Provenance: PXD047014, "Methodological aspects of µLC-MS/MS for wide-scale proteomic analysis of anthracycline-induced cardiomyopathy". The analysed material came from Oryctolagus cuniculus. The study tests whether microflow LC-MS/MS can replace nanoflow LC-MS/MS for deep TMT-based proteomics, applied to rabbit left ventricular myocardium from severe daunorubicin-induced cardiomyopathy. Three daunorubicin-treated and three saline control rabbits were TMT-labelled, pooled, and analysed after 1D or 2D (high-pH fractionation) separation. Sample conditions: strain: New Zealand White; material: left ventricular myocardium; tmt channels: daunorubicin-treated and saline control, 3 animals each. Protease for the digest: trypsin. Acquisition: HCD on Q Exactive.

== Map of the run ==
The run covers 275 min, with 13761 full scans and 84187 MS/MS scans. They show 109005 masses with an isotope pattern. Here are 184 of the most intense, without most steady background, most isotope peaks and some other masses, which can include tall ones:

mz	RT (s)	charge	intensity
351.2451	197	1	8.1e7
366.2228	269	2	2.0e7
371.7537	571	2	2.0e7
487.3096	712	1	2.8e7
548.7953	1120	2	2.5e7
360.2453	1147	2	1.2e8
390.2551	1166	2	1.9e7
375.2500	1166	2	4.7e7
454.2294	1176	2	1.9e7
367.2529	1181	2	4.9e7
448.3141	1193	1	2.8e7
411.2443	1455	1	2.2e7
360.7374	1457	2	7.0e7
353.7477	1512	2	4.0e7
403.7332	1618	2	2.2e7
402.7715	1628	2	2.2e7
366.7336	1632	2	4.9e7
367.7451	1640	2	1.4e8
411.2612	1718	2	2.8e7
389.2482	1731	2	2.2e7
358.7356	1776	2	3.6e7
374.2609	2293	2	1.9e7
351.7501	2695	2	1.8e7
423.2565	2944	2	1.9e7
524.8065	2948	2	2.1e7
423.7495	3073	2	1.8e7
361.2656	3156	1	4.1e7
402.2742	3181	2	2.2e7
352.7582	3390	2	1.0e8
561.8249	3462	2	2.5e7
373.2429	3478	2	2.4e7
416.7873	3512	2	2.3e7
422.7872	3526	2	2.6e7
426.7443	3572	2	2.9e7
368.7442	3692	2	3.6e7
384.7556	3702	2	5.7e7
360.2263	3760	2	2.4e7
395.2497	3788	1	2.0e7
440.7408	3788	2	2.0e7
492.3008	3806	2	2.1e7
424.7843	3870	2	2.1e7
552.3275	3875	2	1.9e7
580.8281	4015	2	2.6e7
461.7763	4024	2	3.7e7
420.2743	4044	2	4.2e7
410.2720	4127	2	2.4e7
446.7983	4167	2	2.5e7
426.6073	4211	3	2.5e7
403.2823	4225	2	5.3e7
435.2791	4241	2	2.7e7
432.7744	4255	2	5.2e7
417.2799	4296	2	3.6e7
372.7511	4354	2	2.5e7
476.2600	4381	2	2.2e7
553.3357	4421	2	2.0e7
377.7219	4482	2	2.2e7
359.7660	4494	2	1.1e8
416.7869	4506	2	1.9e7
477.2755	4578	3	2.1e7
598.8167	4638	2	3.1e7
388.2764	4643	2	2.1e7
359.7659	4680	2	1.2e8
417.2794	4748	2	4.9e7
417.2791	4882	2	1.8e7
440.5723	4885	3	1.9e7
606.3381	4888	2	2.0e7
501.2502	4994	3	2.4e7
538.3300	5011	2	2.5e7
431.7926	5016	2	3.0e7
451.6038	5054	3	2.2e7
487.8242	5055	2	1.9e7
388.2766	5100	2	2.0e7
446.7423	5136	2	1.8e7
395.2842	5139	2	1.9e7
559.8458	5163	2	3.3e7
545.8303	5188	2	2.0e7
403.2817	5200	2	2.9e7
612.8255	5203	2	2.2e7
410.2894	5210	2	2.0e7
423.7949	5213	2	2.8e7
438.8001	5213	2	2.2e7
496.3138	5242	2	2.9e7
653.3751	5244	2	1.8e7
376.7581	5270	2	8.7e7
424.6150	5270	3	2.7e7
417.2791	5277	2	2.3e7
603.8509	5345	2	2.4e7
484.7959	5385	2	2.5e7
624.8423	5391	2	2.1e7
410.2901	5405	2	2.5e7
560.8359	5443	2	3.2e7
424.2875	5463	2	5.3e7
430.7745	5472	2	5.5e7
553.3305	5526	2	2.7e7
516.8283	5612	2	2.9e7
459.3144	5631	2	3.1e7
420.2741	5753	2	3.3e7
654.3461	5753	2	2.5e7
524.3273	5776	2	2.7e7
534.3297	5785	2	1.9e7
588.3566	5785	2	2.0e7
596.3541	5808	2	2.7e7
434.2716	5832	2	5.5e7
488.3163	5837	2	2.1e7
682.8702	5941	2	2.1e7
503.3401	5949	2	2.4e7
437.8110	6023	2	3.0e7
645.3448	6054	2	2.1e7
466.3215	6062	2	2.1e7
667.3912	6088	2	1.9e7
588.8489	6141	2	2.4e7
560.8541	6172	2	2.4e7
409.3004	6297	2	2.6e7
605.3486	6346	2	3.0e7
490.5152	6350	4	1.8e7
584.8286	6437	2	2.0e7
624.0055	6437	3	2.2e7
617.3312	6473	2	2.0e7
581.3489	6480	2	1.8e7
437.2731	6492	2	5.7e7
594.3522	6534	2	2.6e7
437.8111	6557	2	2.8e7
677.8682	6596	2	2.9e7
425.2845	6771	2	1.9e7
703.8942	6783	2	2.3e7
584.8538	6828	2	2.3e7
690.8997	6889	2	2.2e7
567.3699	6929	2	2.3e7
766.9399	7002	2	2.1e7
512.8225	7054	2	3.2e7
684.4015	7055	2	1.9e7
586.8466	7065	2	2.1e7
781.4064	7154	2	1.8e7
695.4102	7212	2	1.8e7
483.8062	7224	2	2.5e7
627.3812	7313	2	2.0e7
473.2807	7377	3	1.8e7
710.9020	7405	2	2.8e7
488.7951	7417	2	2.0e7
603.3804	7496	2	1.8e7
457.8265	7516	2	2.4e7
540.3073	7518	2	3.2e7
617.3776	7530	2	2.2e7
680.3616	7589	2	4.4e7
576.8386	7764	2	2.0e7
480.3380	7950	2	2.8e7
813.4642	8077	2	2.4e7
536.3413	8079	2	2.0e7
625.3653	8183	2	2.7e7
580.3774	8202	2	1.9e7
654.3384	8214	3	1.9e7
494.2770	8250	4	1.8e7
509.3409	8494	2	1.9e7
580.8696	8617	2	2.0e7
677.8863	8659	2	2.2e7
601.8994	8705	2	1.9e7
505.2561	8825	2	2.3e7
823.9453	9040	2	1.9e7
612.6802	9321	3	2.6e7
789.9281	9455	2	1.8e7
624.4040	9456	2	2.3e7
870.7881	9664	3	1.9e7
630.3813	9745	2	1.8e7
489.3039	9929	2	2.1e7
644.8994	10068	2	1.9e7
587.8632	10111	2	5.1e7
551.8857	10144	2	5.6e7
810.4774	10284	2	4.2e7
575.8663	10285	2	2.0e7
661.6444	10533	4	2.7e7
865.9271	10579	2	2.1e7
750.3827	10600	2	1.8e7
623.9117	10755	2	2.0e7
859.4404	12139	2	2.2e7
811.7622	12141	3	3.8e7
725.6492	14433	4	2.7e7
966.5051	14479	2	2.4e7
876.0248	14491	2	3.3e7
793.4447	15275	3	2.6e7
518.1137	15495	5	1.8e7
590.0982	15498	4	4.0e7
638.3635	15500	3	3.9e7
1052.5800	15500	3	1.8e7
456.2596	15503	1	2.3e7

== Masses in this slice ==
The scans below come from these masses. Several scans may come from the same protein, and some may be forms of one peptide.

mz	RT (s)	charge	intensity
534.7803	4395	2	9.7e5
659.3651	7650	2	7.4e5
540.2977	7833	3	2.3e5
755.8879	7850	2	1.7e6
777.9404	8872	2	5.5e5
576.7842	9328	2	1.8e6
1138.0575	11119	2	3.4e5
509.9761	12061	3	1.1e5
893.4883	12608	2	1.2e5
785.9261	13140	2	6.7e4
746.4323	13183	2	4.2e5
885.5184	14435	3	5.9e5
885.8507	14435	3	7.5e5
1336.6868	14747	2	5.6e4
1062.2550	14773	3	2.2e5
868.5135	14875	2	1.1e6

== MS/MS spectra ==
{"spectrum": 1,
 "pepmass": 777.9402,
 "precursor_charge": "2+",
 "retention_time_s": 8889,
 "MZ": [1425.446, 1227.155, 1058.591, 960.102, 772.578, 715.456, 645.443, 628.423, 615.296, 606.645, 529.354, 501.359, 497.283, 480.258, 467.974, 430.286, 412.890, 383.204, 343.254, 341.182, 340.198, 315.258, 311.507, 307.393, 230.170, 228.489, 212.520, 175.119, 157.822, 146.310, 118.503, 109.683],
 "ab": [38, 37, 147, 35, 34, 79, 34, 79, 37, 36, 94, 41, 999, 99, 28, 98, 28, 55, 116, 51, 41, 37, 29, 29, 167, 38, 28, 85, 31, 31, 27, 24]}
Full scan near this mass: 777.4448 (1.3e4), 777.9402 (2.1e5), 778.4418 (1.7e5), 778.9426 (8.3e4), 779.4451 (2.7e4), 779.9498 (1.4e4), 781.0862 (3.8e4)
ID: [+229.1629]-LSVVSVEDPPQR
Confidence in the match: very strong, 99%
Fragment assignments:
175.119,y1
230.170,tag ion
315.258,a1
343.254,b1
383.204,y3-NH3
430.286,b2
480.258,y4-NH3
497.283,y4
501.359,a3
529.354,b3
628.423,b4
715.456,b5
1058.591,b8

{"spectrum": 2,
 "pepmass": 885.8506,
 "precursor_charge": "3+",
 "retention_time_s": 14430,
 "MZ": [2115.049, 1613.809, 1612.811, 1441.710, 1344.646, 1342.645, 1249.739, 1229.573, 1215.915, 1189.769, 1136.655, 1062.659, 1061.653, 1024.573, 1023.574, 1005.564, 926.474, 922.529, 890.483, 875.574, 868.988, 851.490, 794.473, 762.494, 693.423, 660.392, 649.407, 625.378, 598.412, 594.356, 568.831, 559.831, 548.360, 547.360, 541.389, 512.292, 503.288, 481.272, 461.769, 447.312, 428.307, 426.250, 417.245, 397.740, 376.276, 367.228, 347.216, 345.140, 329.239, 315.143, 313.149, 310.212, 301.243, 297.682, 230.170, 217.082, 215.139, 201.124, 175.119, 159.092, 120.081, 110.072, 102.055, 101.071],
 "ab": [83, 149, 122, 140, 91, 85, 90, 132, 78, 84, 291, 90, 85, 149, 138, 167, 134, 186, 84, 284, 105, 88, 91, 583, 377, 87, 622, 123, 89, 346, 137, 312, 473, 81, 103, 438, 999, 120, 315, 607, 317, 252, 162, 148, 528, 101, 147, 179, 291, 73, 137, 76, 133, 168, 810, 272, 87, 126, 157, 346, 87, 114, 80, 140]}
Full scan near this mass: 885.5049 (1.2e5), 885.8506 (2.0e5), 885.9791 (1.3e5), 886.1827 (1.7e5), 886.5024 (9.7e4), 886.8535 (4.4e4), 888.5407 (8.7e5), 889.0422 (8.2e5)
ID: [+229.1629]-HNLVTGATLISEQWLLTTAK[+229.1629] as its M+1 isotope
Confidence in the match: very strong, 99%
Fragment assignments:
101.071,Q immonium
102.055,E immonium
110.072,H immonium
159.092,W immonium
201.124,int VT
215.139,int TL
217.082,int SE
230.170,tag ion
297.682,b3++
315.143,int QW
345.140,int SEQ
347.216,b4++
367.228,b1
376.276,y1
397.740,b5++
417.245,b6-H2O++
426.250,b6++
447.312,y2
461.769,b7++
481.272,b2
503.288,b8-H2O++
512.292,b8++
548.360,y3
559.831,b9-H2O++
568.831,b9++
594.356,b3
625.378,b10++
649.407,y4
693.423,b4
762.494,y5
794.473,b5
851.490,b6
875.574,y6
890.483,b14++
922.529,b7
1005.564,b8-H2O
1023.574,b8
1024.573,b8 iso1
1061.653,y7
1062.659,y7 iso1
1136.655,b9
1249.739,b10

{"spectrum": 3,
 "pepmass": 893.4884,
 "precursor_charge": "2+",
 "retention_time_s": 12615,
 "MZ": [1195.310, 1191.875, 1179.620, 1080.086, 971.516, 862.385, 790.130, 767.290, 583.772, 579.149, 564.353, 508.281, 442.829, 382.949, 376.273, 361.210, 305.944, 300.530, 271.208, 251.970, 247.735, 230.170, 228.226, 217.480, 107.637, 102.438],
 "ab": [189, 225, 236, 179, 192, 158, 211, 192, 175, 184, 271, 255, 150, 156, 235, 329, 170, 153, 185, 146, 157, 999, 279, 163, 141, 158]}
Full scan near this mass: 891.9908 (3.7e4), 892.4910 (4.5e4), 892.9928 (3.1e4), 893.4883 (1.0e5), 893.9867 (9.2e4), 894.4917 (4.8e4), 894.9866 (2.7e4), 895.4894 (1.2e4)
ID: [+229.1629]-MFVGGLSWDTSK[+229.1629]
Confidence in the match: moderate, 75%
Fragment assignments:
230.170,tag ion
361.210,b1
376.273,y1
508.281,b2
564.353,y3
1179.620,y9

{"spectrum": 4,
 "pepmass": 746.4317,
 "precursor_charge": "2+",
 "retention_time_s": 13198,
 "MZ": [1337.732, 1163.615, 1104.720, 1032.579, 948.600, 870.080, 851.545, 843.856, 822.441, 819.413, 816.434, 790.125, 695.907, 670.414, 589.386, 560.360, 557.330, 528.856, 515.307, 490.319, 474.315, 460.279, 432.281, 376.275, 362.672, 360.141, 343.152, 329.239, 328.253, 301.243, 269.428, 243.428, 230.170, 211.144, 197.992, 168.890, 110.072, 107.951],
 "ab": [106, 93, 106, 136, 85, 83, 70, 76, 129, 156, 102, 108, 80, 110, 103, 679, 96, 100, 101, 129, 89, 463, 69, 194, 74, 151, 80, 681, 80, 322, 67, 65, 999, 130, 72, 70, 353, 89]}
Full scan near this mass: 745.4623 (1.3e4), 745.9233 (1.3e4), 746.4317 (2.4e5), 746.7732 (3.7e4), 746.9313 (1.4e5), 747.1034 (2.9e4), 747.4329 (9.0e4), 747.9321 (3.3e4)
ID: [+229.1629]-VMPIC[+45.9877]LPSK[+229.1629]
Confidence in the match: very strong, 99%
Fragment assignments:
211.144,int PI
230.170,tag ion
301.243,a1
329.239,b1
360.141,int PIC[+45.9877]
376.275,y1
432.281,a2
460.279,b2
557.330,b3
560.360,y3
670.414,b4
819.413,b5
822.441,y5
1032.579,y7
1163.615,y8

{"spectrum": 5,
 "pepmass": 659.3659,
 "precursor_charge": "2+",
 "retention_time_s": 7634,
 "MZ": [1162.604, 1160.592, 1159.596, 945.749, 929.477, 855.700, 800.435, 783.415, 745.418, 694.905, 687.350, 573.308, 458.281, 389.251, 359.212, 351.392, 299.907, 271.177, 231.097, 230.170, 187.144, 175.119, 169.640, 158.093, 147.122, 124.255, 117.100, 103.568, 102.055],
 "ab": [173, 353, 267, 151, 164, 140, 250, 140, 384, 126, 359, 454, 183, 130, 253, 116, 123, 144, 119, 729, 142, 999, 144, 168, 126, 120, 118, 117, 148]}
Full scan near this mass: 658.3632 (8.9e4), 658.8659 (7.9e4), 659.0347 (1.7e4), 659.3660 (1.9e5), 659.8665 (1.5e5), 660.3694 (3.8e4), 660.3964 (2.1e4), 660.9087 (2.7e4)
ID: [+229.1629]-EVDGGLETLR
Confidence in the match: very strong, 99%
Fragment assignments:
102.055,E immonium
158.093,y1-NH3
175.119,y1
230.170,tag ion
231.097,int ET
271.177,y2-NH3
359.212,b1
389.251,y3
458.281,b2
573.308,b3
687.350,b5
745.418,y7
800.435,b6
929.477,b7

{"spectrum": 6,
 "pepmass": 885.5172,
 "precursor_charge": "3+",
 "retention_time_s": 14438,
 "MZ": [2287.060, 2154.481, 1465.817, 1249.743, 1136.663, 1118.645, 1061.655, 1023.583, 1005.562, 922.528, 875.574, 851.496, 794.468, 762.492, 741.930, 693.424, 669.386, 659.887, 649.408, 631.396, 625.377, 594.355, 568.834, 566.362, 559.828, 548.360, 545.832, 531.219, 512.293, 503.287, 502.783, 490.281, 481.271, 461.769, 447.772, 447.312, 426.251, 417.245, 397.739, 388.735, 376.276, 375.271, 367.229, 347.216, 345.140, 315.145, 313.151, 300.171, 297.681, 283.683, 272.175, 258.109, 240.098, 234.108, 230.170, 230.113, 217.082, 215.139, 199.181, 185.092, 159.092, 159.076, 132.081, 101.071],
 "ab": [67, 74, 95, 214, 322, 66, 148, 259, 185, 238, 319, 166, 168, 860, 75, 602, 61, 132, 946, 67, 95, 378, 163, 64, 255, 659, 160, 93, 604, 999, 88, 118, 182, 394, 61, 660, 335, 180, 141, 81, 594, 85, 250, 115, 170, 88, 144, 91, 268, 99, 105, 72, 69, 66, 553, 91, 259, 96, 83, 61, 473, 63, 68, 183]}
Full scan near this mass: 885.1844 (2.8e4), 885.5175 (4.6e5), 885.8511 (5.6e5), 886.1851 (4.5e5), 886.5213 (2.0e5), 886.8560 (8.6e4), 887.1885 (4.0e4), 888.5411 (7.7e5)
ID: [+229.1629]-HNLVTGATLISEQWLLTTAK[+229.1629]
Confidence in the match: very strong, 99%
Fragment assignments:
101.071,Q immonium
159.076,int TG
159.092,W immonium
215.139,int TL
217.082,int SE
230.113,int TGA
230.170,tag ion
240.098,int EQ-H2O
258.109,int EQ
272.175,int WL-CO
297.681,b3++
300.171,int WL
315.145,int QW
345.140,int SEQ
347.216,b4++
367.229,b1
376.276,y1
388.735,b5-H2O++
397.739,b5++
417.245,b6-H2O++
426.251,b6++
447.312,y2
461.769,b7++
481.271,b2
503.287,b8-H2O++
512.293,b8++
531.219,int SEQW
548.360,y3
559.828,b9-H2O++
566.362,a3
568.834,b9++
594.355,b3
625.377,b10++
631.396,y4-H2O
649.408,y4
659.887,y9++
693.424,b4
762.492,y5
794.468,b5
851.496,b6
875.574,y6
922.528,b7
1005.562,b8-H2O
1023.583,b8
1061.655,y7
1118.645,b9-H2O
1136.663,b9
1249.743,b10
1465.817,b12

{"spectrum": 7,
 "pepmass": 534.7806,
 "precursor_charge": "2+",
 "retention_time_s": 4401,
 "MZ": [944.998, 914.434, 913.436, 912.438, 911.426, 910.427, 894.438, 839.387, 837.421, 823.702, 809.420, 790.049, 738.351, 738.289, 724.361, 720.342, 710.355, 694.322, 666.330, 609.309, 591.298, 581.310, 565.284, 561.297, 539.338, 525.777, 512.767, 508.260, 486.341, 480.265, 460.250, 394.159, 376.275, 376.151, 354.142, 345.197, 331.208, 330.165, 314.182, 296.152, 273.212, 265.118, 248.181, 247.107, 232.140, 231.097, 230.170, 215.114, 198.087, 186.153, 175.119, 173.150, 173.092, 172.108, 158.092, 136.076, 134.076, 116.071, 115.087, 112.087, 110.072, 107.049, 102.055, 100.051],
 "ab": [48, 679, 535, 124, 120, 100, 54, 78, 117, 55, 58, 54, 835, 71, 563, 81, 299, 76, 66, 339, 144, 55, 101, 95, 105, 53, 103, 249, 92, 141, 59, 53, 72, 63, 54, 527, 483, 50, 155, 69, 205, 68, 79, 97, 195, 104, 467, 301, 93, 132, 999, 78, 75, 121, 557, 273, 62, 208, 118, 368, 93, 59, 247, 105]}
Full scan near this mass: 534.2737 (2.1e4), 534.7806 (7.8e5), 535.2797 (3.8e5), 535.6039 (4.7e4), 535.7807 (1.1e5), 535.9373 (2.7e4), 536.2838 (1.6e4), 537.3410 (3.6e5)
ID: [+229.1629]-DYTEVGR
Confidence in the match: strong, 95%
Fragment assignments:
102.055,E immonium
112.087,R-NH3 immonium
136.076,Y immonium
158.092,y1-NH3
175.119,y1
215.114,y2-NH3
230.170,tag ion
231.097,int TE
232.140,y2
247.107,int YT-H2O
265.118,int YT
314.182,y3-NH3
330.165,int TEV
331.208,y3
345.197,b1
376.151,int YTE-H2O
394.159,int YTE
460.250,y4
480.265,a2
508.260,b2
525.777,parent-H2O++
561.297,y5
581.310,a3
591.298,b3-H2O
609.309,b3
710.355,a4
720.342,b4-H2O
724.361,y6
738.351,b4
809.420,a5
837.421,b5
894.438,b6

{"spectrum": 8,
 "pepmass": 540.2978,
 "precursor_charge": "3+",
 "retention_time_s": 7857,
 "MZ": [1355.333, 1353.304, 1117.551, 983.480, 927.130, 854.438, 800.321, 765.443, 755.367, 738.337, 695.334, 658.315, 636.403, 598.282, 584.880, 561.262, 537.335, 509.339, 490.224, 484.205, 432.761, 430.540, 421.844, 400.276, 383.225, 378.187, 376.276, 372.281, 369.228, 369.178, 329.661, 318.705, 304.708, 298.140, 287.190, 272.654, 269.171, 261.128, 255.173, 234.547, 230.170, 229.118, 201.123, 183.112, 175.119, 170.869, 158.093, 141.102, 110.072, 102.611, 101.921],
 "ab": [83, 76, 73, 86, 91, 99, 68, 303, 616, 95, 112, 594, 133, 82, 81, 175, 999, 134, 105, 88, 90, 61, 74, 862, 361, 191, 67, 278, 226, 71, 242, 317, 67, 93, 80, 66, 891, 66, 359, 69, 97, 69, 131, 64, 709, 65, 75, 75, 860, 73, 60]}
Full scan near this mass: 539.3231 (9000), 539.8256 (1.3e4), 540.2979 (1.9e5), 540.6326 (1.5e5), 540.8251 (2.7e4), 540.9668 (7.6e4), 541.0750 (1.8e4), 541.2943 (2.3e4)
ID: [+229.1629]-GIHVEVPPAEADR
Confidence in the match: very strong, 99%
Fragment assignments:
110.072,H immonium
158.093,y1-NH3
175.119,y1
201.123,int VE-CO
229.118,int VE
230.170,tag ion
269.171,b3++
287.190,b1
298.140,int PAE
318.705,b4++
329.661,y6++
369.178,y7-H2O++
372.281,a2
378.187,y7++
383.225,b5++
400.276,b2
432.761,b6++
484.205,int PAEAD
490.224,y4
509.339,a3
537.335,b3
561.262,y5
636.403,b4
658.315,y6
738.337,y7-NH3
755.367,y7
765.443,b5
854.438,y8
983.480,y9

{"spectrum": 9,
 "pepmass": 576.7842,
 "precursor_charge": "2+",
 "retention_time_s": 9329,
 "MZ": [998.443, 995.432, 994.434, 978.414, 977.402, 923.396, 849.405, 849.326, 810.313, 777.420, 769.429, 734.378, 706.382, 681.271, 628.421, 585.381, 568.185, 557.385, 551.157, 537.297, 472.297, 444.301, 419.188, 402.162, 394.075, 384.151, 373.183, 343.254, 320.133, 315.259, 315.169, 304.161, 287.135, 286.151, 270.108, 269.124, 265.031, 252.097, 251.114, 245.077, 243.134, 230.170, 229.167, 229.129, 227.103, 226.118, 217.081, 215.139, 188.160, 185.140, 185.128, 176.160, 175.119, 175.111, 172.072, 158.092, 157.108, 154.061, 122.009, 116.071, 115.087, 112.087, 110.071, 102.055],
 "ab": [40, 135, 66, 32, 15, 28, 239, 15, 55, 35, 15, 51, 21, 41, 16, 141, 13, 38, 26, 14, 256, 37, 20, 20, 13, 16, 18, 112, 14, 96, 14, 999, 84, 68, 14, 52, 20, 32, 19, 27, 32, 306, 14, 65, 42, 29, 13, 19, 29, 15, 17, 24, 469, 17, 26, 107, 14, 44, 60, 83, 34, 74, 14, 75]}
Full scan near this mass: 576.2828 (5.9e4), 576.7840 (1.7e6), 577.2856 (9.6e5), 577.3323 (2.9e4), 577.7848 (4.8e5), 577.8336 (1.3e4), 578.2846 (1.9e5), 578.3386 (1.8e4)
ID: [+229.1629]-LELC[+45.9877]DER
Confidence in the match: very strong, 99%
Fragment assignments:
102.055,E immonium
112.087,R-NH3 immonium
157.108,y1-H2O
158.092,y1-NH3
175.119,y1
215.139,int EL-CO
217.081,int DE-CO
230.170,tag ion
243.134,int EL
245.077,int DE
265.031,int C[+45.9877]D
286.151,y2-H2O
287.135,y2-NH3
304.161,y2
315.259,a1
343.254,b1
394.075,int C[+45.9877]DE
402.162,y3-NH3
419.188,y3
444.301,a2
472.297,b2
551.157,y4-NH3
557.385,a3
568.185,y4
585.381,b3
681.271,y5
706.382,a4
734.378,b4
810.313,y6
849.405,b5

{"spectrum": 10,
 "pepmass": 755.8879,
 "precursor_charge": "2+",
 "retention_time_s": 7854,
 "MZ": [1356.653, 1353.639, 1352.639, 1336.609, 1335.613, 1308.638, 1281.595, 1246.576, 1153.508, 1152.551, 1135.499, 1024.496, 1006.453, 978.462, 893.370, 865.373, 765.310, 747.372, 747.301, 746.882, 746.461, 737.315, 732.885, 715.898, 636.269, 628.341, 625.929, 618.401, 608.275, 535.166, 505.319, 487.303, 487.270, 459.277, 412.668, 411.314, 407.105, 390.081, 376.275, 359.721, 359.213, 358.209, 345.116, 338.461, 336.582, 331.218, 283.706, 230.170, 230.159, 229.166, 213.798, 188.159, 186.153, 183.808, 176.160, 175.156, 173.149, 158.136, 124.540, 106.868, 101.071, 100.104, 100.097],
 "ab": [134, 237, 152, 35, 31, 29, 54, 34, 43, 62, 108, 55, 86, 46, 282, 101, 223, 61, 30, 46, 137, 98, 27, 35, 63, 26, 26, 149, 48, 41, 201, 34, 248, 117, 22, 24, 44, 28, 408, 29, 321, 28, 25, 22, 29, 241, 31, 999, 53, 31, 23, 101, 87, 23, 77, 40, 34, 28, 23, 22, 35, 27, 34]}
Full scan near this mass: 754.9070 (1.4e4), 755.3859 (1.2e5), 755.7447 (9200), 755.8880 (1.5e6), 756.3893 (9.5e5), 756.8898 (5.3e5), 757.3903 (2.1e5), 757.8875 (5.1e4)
ID: [+229.1629]-EQC[+45.9877]EQLEK[+229.1629]
Confidence in the match: very strong, 99%
Fragment assignments:
101.071,Q immonium
230.170,tag ion
331.218,a1
359.213,b1
376.275,y1
407.105,int QC[+45.9877]E
459.277,a2
487.270,b2
487.303,y2-H2O
505.319,y2
535.166,int QC[+45.9877]EQ
608.275,a3
618.401,y3
636.269,b3
737.315,a4
746.461,y4
746.882,parent-H2O++
747.301,b4-H2O
747.372,parent-NH3++
765.310,b4
865.373,a5
893.370,b5
978.462,a6
1006.453,b6
1024.496,y6
1135.499,b7
1152.551,y7

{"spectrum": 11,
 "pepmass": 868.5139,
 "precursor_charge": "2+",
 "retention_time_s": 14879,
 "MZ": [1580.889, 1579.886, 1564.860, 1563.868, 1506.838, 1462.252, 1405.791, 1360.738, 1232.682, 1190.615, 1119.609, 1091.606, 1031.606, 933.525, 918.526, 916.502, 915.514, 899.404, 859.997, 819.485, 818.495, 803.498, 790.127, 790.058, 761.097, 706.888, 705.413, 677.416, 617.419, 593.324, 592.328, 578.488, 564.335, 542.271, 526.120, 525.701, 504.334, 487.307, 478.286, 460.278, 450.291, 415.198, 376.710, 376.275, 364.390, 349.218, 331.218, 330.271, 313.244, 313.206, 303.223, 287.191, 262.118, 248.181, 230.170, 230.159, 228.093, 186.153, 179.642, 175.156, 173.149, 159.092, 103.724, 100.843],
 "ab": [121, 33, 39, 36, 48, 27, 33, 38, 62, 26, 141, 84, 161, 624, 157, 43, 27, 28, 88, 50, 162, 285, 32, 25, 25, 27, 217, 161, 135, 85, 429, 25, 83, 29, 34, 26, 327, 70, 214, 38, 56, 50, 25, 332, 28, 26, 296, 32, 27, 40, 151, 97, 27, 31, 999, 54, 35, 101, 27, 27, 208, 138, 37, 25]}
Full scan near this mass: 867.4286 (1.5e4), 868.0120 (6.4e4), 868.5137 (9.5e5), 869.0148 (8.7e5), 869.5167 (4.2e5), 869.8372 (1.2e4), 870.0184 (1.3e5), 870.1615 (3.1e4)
ID: [+229.1629]-TFNILDWIQK[+229.1629]
Confidence in the match: very strong, 99%
Fragment assignments:
159.092,W immonium
230.170,tag ion
262.118,int FN
303.223,a1
331.218,b1
376.275,y1
415.198,int LDW
450.291,a2
460.278,b2-H2O
478.286,b2
487.307,y2-NH3
504.334,y2
564.335,a3
592.328,b3
617.419,y3
677.416,a4
705.413,b4
803.498,y4
818.495,b5
859.997,parent-NH3++
915.514,b6-H2O
916.502,b6-NH3
918.526,y5
933.525,b6
1031.606,y6
1091.606,a7
1119.609,b7
1232.682,b8
1360.738,b9
1405.791,y9

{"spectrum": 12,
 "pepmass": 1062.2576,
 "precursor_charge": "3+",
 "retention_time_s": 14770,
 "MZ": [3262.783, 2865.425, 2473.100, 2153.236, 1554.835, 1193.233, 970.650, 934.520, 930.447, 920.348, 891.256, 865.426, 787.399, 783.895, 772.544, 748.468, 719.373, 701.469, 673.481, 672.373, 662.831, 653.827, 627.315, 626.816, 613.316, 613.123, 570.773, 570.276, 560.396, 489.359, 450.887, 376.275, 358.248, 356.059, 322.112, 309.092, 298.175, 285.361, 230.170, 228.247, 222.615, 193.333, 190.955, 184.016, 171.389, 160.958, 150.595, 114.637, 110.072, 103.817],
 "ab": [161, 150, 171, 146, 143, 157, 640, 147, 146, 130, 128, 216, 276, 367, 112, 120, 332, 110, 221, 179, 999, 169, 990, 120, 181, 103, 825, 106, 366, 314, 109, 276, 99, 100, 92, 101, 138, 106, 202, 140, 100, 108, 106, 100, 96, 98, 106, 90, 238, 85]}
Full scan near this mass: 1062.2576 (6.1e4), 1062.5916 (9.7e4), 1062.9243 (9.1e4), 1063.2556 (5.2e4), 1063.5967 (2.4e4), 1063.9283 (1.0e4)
ID: [+229.1629]-VDIDDHTDLALEYEVSAVPTVLAIK[+229.1629]
Confidence in the match: very strong, 99%
Fragment assignments:
110.072,H immonium
230.170,tag ion
298.175,int VPT
376.275,y1
489.359,y2
560.396,y3
570.773,b8++
627.315,b9++
653.827,b10-H2O++
662.831,b10++
672.373,b4
673.481,y4
719.373,b11++
772.544,y5
783.895,b12++
787.399,b5
865.426,b13++
970.650,y7

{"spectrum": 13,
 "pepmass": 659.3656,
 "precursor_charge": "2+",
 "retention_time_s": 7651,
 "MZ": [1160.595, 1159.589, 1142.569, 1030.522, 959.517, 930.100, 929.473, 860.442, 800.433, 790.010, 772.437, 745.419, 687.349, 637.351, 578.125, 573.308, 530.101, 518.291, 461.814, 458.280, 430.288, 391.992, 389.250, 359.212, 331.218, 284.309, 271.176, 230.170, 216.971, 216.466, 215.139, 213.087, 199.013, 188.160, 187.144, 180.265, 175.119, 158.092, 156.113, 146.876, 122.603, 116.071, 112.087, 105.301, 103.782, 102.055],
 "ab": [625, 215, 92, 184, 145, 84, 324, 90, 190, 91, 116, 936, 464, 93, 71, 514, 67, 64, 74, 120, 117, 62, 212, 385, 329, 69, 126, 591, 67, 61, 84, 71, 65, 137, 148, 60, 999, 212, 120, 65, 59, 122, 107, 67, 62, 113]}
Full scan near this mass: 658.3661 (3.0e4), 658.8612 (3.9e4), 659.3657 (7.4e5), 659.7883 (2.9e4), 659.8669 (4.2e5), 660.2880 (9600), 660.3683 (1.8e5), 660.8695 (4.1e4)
Same precursor as scan 5 and at about the same time. Recurring here: that scan's b2, b3, b5, b6, b7, y1, y3 and y7.
ID: [+229.1629]-EVDGGLETLR
Confidence in the match: very strong, 99%
Fragment assignments:
102.055,E immonium
112.087,R-NH3 immonium
158.092,y1-NH3
175.119,y1
187.144,int TL-CO
215.139,int TL
230.170,tag ion
271.176,y2-NH3
331.218,a1
359.212,b1
389.250,y3
430.288,a2
458.280,b2
518.291,y4
573.308,b3
687.349,b5
745.419,y7
772.437,a6
800.433,b6
860.442,y8
929.473,b7
959.517,y9
1030.522,b8

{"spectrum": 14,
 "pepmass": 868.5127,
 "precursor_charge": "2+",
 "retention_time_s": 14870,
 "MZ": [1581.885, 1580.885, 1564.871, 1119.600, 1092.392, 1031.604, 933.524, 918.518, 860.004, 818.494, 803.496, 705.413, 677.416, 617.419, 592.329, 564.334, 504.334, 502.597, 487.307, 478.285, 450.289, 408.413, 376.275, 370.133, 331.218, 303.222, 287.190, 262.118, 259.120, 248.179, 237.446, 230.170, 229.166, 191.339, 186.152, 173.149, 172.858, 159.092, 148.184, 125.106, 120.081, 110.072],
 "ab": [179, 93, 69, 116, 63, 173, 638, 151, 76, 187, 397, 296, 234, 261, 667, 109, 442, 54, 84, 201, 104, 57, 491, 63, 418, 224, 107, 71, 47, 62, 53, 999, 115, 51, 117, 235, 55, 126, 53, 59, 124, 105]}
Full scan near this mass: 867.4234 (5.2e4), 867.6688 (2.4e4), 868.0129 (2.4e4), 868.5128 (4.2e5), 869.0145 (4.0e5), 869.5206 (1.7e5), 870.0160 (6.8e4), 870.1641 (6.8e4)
Same precursor as scan 11 and at about the same time. Recurring here: that scan's b6, b7, y1, y2, y3, y4, y5 and y6.
ID: [+229.1629]-TFNILDWIQK[+229.1629]
Confidence in the match: very strong, 99%
Fragment assignments:
120.081,F immonium
159.092,W immonium
230.170,tag ion
262.118,int FN
303.222,a1
331.218,b1
376.275,y1
450.289,a2
478.285,b2
487.307,y2-NH3
504.334,y2
564.334,a3
592.329,b3
617.419,y3
677.416,a4
705.413,b4
803.496,y4
818.494,b5
860.004,parent-NH3++
918.518,y5
933.524,b6
1031.604,y6
1119.600,b7

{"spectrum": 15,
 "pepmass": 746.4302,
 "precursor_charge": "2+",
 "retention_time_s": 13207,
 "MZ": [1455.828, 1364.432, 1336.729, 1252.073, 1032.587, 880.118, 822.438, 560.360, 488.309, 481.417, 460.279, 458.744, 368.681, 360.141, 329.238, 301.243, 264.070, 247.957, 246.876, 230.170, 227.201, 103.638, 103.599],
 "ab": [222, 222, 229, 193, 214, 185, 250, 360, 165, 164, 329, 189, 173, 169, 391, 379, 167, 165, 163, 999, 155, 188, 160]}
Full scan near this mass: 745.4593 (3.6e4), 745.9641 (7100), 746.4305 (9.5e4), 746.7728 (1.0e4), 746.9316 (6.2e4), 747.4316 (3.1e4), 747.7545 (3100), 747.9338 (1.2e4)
The same precursor as scan 4 and at about the same time. Recurring here: that scan's b1, b2, y3, y5 and y7.
ID: [+229.1629]-VMPIC[+45.9877]LPSK[+229.1629]
Confidence in the match: very strong, 98%
Fragment assignments:
230.170,tag ion
301.243,a1
329.238,b1
360.141,int PIC[+45.9877]
460.279,b2
560.360,y3
822.438,y5
1032.587,y7

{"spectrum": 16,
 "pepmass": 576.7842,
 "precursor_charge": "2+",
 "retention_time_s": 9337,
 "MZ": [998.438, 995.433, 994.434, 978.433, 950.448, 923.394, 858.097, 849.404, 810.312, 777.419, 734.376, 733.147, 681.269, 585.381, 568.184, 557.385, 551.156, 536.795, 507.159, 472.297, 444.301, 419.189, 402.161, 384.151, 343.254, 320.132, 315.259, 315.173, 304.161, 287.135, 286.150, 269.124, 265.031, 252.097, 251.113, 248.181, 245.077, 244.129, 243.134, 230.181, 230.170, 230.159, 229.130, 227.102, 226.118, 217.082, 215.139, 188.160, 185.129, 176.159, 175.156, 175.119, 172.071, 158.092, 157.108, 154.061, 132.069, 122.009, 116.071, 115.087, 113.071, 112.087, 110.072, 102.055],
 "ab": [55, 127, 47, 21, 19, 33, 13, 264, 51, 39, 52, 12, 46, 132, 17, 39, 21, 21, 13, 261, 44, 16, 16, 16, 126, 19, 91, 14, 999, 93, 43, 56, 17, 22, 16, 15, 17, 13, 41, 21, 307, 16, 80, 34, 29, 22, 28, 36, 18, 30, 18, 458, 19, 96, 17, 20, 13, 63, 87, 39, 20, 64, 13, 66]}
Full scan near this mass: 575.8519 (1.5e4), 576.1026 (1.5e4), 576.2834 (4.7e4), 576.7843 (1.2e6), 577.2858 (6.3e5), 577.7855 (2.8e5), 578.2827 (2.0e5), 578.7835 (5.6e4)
The same precursor as scan 9 and at about the same time. Shared peaks include scan 9's b4, b5, y1, y2, y3, y4, y5 and y6.
ID: [+229.1629]-LELC[+45.9877]DER
Confidence in the match: very strong, 99%
Fragment assignments:
102.055,E immonium
112.087,R-NH3 immonium
157.108,y1-H2O
158.092,y1-NH3
175.119,y1
215.139,int EL-CO
217.082,int DE-CO
230.170,tag ion
243.134,int EL
245.077,int DE
265.031,int C[+45.9877]D
286.150,y2-H2O
287.135,y2-NH3
304.161,y2
315.259,a1
343.254,b1
402.161,y3-NH3
419.189,y3
444.301,a2
472.297,b2
507.159,int ELC[+45.9877]D
551.156,y4-NH3
557.385,a3
568.184,y4
585.381,b3
681.269,y5
734.376,b4
810.312,y6
849.404,b5

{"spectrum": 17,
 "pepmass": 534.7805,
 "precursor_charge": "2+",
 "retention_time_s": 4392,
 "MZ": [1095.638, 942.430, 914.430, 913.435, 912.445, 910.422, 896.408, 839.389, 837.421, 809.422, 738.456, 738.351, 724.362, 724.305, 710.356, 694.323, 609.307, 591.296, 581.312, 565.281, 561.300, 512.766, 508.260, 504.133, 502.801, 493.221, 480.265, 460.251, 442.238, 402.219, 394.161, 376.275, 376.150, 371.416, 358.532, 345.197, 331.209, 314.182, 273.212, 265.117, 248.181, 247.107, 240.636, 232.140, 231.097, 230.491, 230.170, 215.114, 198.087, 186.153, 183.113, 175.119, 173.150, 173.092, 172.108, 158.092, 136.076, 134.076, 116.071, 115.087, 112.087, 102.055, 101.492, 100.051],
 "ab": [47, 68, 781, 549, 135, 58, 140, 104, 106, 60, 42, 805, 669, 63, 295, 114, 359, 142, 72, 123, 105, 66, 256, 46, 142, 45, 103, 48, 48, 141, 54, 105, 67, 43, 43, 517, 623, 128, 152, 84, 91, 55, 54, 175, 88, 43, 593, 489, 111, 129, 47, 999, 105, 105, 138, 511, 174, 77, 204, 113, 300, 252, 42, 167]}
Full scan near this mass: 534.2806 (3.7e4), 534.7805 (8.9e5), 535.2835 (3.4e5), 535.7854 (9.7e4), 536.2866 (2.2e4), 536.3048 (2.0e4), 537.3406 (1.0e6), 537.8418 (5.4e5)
The same precursor as scan 7 and at about the same time. The peaks in common include scan 7's b4, b5, y1, y2, y3, y4, y5 and y6.
ID: [+229.1629]-DYTEVGR
Confidence in the match: strong, 95%
Fragment assignments:
102.055,E immonium
112.087,R-NH3 immonium
136.076,Y immonium
158.092,y1-NH3
175.119,y1
215.114,y2-NH3
230.170,tag ion
231.097,int TE
232.140,y2
247.107,int YT-H2O
265.117,int YT
314.182,y3-NH3
331.209,y3
345.197,b1
376.150,int YTE-H2O
394.161,int YTE
442.238,y4-H2O
460.251,y4
480.265,a2
508.260,b2
561.300,y5
581.312,a3
591.296,b3-H2O
609.307,b3
710.356,a4
724.362,y6
738.351,b4
809.422,a5
837.421,b5

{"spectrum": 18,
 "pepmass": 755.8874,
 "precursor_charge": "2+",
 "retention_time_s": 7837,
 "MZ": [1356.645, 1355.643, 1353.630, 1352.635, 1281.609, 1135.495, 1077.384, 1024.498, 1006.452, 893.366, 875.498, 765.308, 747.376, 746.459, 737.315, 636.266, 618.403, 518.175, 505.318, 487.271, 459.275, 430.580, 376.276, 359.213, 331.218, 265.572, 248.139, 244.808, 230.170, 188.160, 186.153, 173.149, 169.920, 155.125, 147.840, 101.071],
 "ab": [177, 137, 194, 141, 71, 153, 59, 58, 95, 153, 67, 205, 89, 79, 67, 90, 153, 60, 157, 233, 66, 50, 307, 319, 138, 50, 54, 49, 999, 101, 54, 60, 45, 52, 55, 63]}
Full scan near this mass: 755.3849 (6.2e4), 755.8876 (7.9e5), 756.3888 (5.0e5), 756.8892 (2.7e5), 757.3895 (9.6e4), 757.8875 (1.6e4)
The same precursor as scan 10 and at about the same time. Shared peaks include scan 10's b5, b6, b7, y1, y2, y3, y4 and y6.
ID: [+229.1629]-EQC[+45.9877]EQLEK[+229.1629]
Confidence in the match: very strong, 99%
Fragment assignments:
101.071,Q immonium
230.170,tag ion
331.218,a1
359.213,b1
376.276,y1
459.275,a2
487.271,b2
505.318,y2
618.403,y3
636.266,b3
737.315,a4
746.459,y4
747.376,parent-NH3++
765.308,b4
875.498,y5
893.366,b5
1006.452,b6
1024.498,y6
1135.495,b7

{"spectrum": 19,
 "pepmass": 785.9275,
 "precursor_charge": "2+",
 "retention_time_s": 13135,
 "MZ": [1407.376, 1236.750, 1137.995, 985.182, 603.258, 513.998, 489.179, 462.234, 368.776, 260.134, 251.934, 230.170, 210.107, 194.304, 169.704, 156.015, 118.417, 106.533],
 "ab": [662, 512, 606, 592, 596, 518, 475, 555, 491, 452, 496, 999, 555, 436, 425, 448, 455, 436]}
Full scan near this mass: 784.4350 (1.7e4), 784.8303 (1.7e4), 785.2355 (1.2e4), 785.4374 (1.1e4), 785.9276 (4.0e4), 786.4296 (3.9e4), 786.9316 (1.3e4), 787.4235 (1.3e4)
ID: no reliable match

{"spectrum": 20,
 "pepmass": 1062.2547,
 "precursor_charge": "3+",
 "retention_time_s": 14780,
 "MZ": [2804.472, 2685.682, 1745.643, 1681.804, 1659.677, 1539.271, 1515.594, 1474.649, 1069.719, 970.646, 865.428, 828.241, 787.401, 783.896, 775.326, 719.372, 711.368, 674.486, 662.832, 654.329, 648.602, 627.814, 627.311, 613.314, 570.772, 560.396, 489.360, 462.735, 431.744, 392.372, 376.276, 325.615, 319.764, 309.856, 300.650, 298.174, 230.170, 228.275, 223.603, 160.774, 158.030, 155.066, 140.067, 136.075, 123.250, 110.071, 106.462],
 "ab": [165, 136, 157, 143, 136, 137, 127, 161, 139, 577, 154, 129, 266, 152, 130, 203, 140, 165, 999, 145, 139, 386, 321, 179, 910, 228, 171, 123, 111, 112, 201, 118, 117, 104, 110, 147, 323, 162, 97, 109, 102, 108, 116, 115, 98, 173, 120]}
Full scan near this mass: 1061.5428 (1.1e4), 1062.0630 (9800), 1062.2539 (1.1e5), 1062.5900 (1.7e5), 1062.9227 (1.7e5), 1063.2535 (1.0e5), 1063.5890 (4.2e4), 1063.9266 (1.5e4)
Same precursor as scan 12 and at about the same time. Shared peaks include that scan's b10++, b11++, b12++, b13++, y1, y2, y3 and y7.
ID: [+229.1629]-VDIDDHTDLALEYEVSAVPTVLAIK[+229.1629]
Confidence in the match: very strong, 99%
Fragment assignments:
110.071,H immonium
136.075,Y immonium
230.170,tag ion
298.174,int VPT
376.276,y1
462.735,b6++
489.360,y2
560.396,y3
570.772,b8++
627.311,b9++
627.814,b9++ iso1
662.832,b10++
719.372,b11++
783.896,b12++
787.401,b5
865.428,b13++
970.646,y7
1069.719,y8

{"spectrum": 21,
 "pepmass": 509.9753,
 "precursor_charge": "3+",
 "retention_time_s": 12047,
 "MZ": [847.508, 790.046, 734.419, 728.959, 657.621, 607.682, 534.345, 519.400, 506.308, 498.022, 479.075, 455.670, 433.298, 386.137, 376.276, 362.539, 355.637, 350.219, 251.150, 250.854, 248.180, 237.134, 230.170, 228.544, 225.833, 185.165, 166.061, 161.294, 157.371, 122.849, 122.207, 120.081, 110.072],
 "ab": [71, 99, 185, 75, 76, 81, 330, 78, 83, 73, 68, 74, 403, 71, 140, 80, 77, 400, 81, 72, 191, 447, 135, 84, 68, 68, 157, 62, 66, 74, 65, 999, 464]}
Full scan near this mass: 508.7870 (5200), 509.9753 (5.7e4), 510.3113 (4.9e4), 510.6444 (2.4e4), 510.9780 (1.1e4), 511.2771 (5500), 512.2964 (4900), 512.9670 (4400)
ID: no peptide assigned

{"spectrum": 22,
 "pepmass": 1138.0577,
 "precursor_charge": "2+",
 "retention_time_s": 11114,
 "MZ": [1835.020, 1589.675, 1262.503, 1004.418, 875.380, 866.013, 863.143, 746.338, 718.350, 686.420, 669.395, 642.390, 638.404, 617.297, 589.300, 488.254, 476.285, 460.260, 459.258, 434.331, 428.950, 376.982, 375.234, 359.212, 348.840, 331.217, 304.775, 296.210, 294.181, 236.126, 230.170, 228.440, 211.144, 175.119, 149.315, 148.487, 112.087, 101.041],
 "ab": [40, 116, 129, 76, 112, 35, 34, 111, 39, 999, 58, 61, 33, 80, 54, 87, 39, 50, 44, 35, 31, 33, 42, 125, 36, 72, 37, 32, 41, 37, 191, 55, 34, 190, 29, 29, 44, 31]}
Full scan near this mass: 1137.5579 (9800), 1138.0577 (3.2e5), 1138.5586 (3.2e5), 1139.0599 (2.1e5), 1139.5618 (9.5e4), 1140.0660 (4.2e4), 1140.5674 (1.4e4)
ID: [+229.1629]-EEEEEEEELVDPLTTVR
Confidence in the match: very strong, 99%
Fragment assignments:
112.087,R-NH3 immonium
175.119,y1
211.144,int PL
230.170,tag ion
331.217,a1
359.212,b1
375.234,y3
459.258,y4-NH3
460.260,a2
476.285,y4
488.254,b2
589.300,a3
617.297,b3
669.395,y6-NH3
686.420,y6
746.338,b4
875.380,b5
1004.418,b6
1262.503,b8
1589.675,b11

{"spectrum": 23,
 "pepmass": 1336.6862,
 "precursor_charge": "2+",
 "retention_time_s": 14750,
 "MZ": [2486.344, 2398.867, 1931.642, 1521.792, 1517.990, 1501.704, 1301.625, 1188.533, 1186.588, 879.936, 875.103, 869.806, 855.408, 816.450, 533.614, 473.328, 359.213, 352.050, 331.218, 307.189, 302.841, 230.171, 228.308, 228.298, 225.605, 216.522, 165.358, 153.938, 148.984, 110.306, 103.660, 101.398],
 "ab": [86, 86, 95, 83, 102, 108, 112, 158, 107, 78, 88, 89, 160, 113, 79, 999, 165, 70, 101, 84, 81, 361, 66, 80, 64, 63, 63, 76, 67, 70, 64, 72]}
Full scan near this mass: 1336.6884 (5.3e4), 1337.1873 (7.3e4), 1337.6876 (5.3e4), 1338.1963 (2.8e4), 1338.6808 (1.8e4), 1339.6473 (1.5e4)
ID: [+229.1629]-EYFGEFGEIEAIELPMDPK[+229.1629]
Confidence in the match: strong, 90%
Fragment assignments:
230.171,tag ion
331.218,a1
359.213,b1
473.328,y2
816.450,y5
855.408,b5
1188.533,b8
1301.625,b9
1501.704,b11

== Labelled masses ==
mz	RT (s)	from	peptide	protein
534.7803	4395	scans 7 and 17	[+229.1629]-DYTEVGR	HP
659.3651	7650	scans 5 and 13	[+229.1629]-EVDGGLETLR	ETFB
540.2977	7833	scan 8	[+229.1629]-GIHVEVPPAEADR	ETFB
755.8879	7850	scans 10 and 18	[+229.1629]-EQC[+45.9877]EQLEK[+229.1629]	NSUN4
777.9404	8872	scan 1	[+229.1629]-LSVVSVEDPPQR	ETFB
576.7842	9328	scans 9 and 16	[+229.1629]-LELC[+45.9877]DER	NSUN4
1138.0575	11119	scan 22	[+229.1629]-EEEEEEEELVDPLTTVR	NSUN4
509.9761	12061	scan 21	unassigned	-
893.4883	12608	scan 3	[+229.1629]-MFVGGLSWDTSK[+229.1629] (uncertain)	HNRNPAB, if the peptide is right
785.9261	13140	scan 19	unassigned	-
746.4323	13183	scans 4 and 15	[+229.1629]-VMPIC[+45.9877]LPSK[+229.1629]	HP
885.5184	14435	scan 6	[+229.1629]-HNLVTGATLISEQWLLTTAK[+229.1629]	HP
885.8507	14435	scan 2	[+229.1629]-HNLVTGATLISEQWLLTTAK[+229.1629] as its M+1 isotope	HP
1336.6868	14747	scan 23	[+229.1629]-EYFGEFGEIEAIELPMDPK[+229.1629]	HNRNPAB
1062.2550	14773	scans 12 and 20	[+229.1629]-VDIDDHTDLALEYEVSAVPTVLAIK[+229.1629]	TXN2
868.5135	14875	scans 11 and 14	[+229.1629]-TFNILDWIQK[+229.1629]	HP

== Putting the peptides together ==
- Scans 1, 5, 8 and 13: 3 peptides of Electron transfer flavoprotein subunit beta (ETFB, G1TH33). These scans cover residues 75-87, 154-163 and 211-222 of its 244 residues.
- Scans 2, 4, 6, 7, 11, 14, 15 and 17: 4 peptides of Haptoglobin (HP, P19007). These scans cover residues 124-143, 203-218 and 333-342 of its 347 residues.
- Scans 9, 10, 16, 18 and 22: 3 peptides of 5-cytosine rRNA methyltransferase NSUN4 (NSUN4, A0A5F9DVR6). These scans cover residues 18-42 and 50-56 of its 432 residues.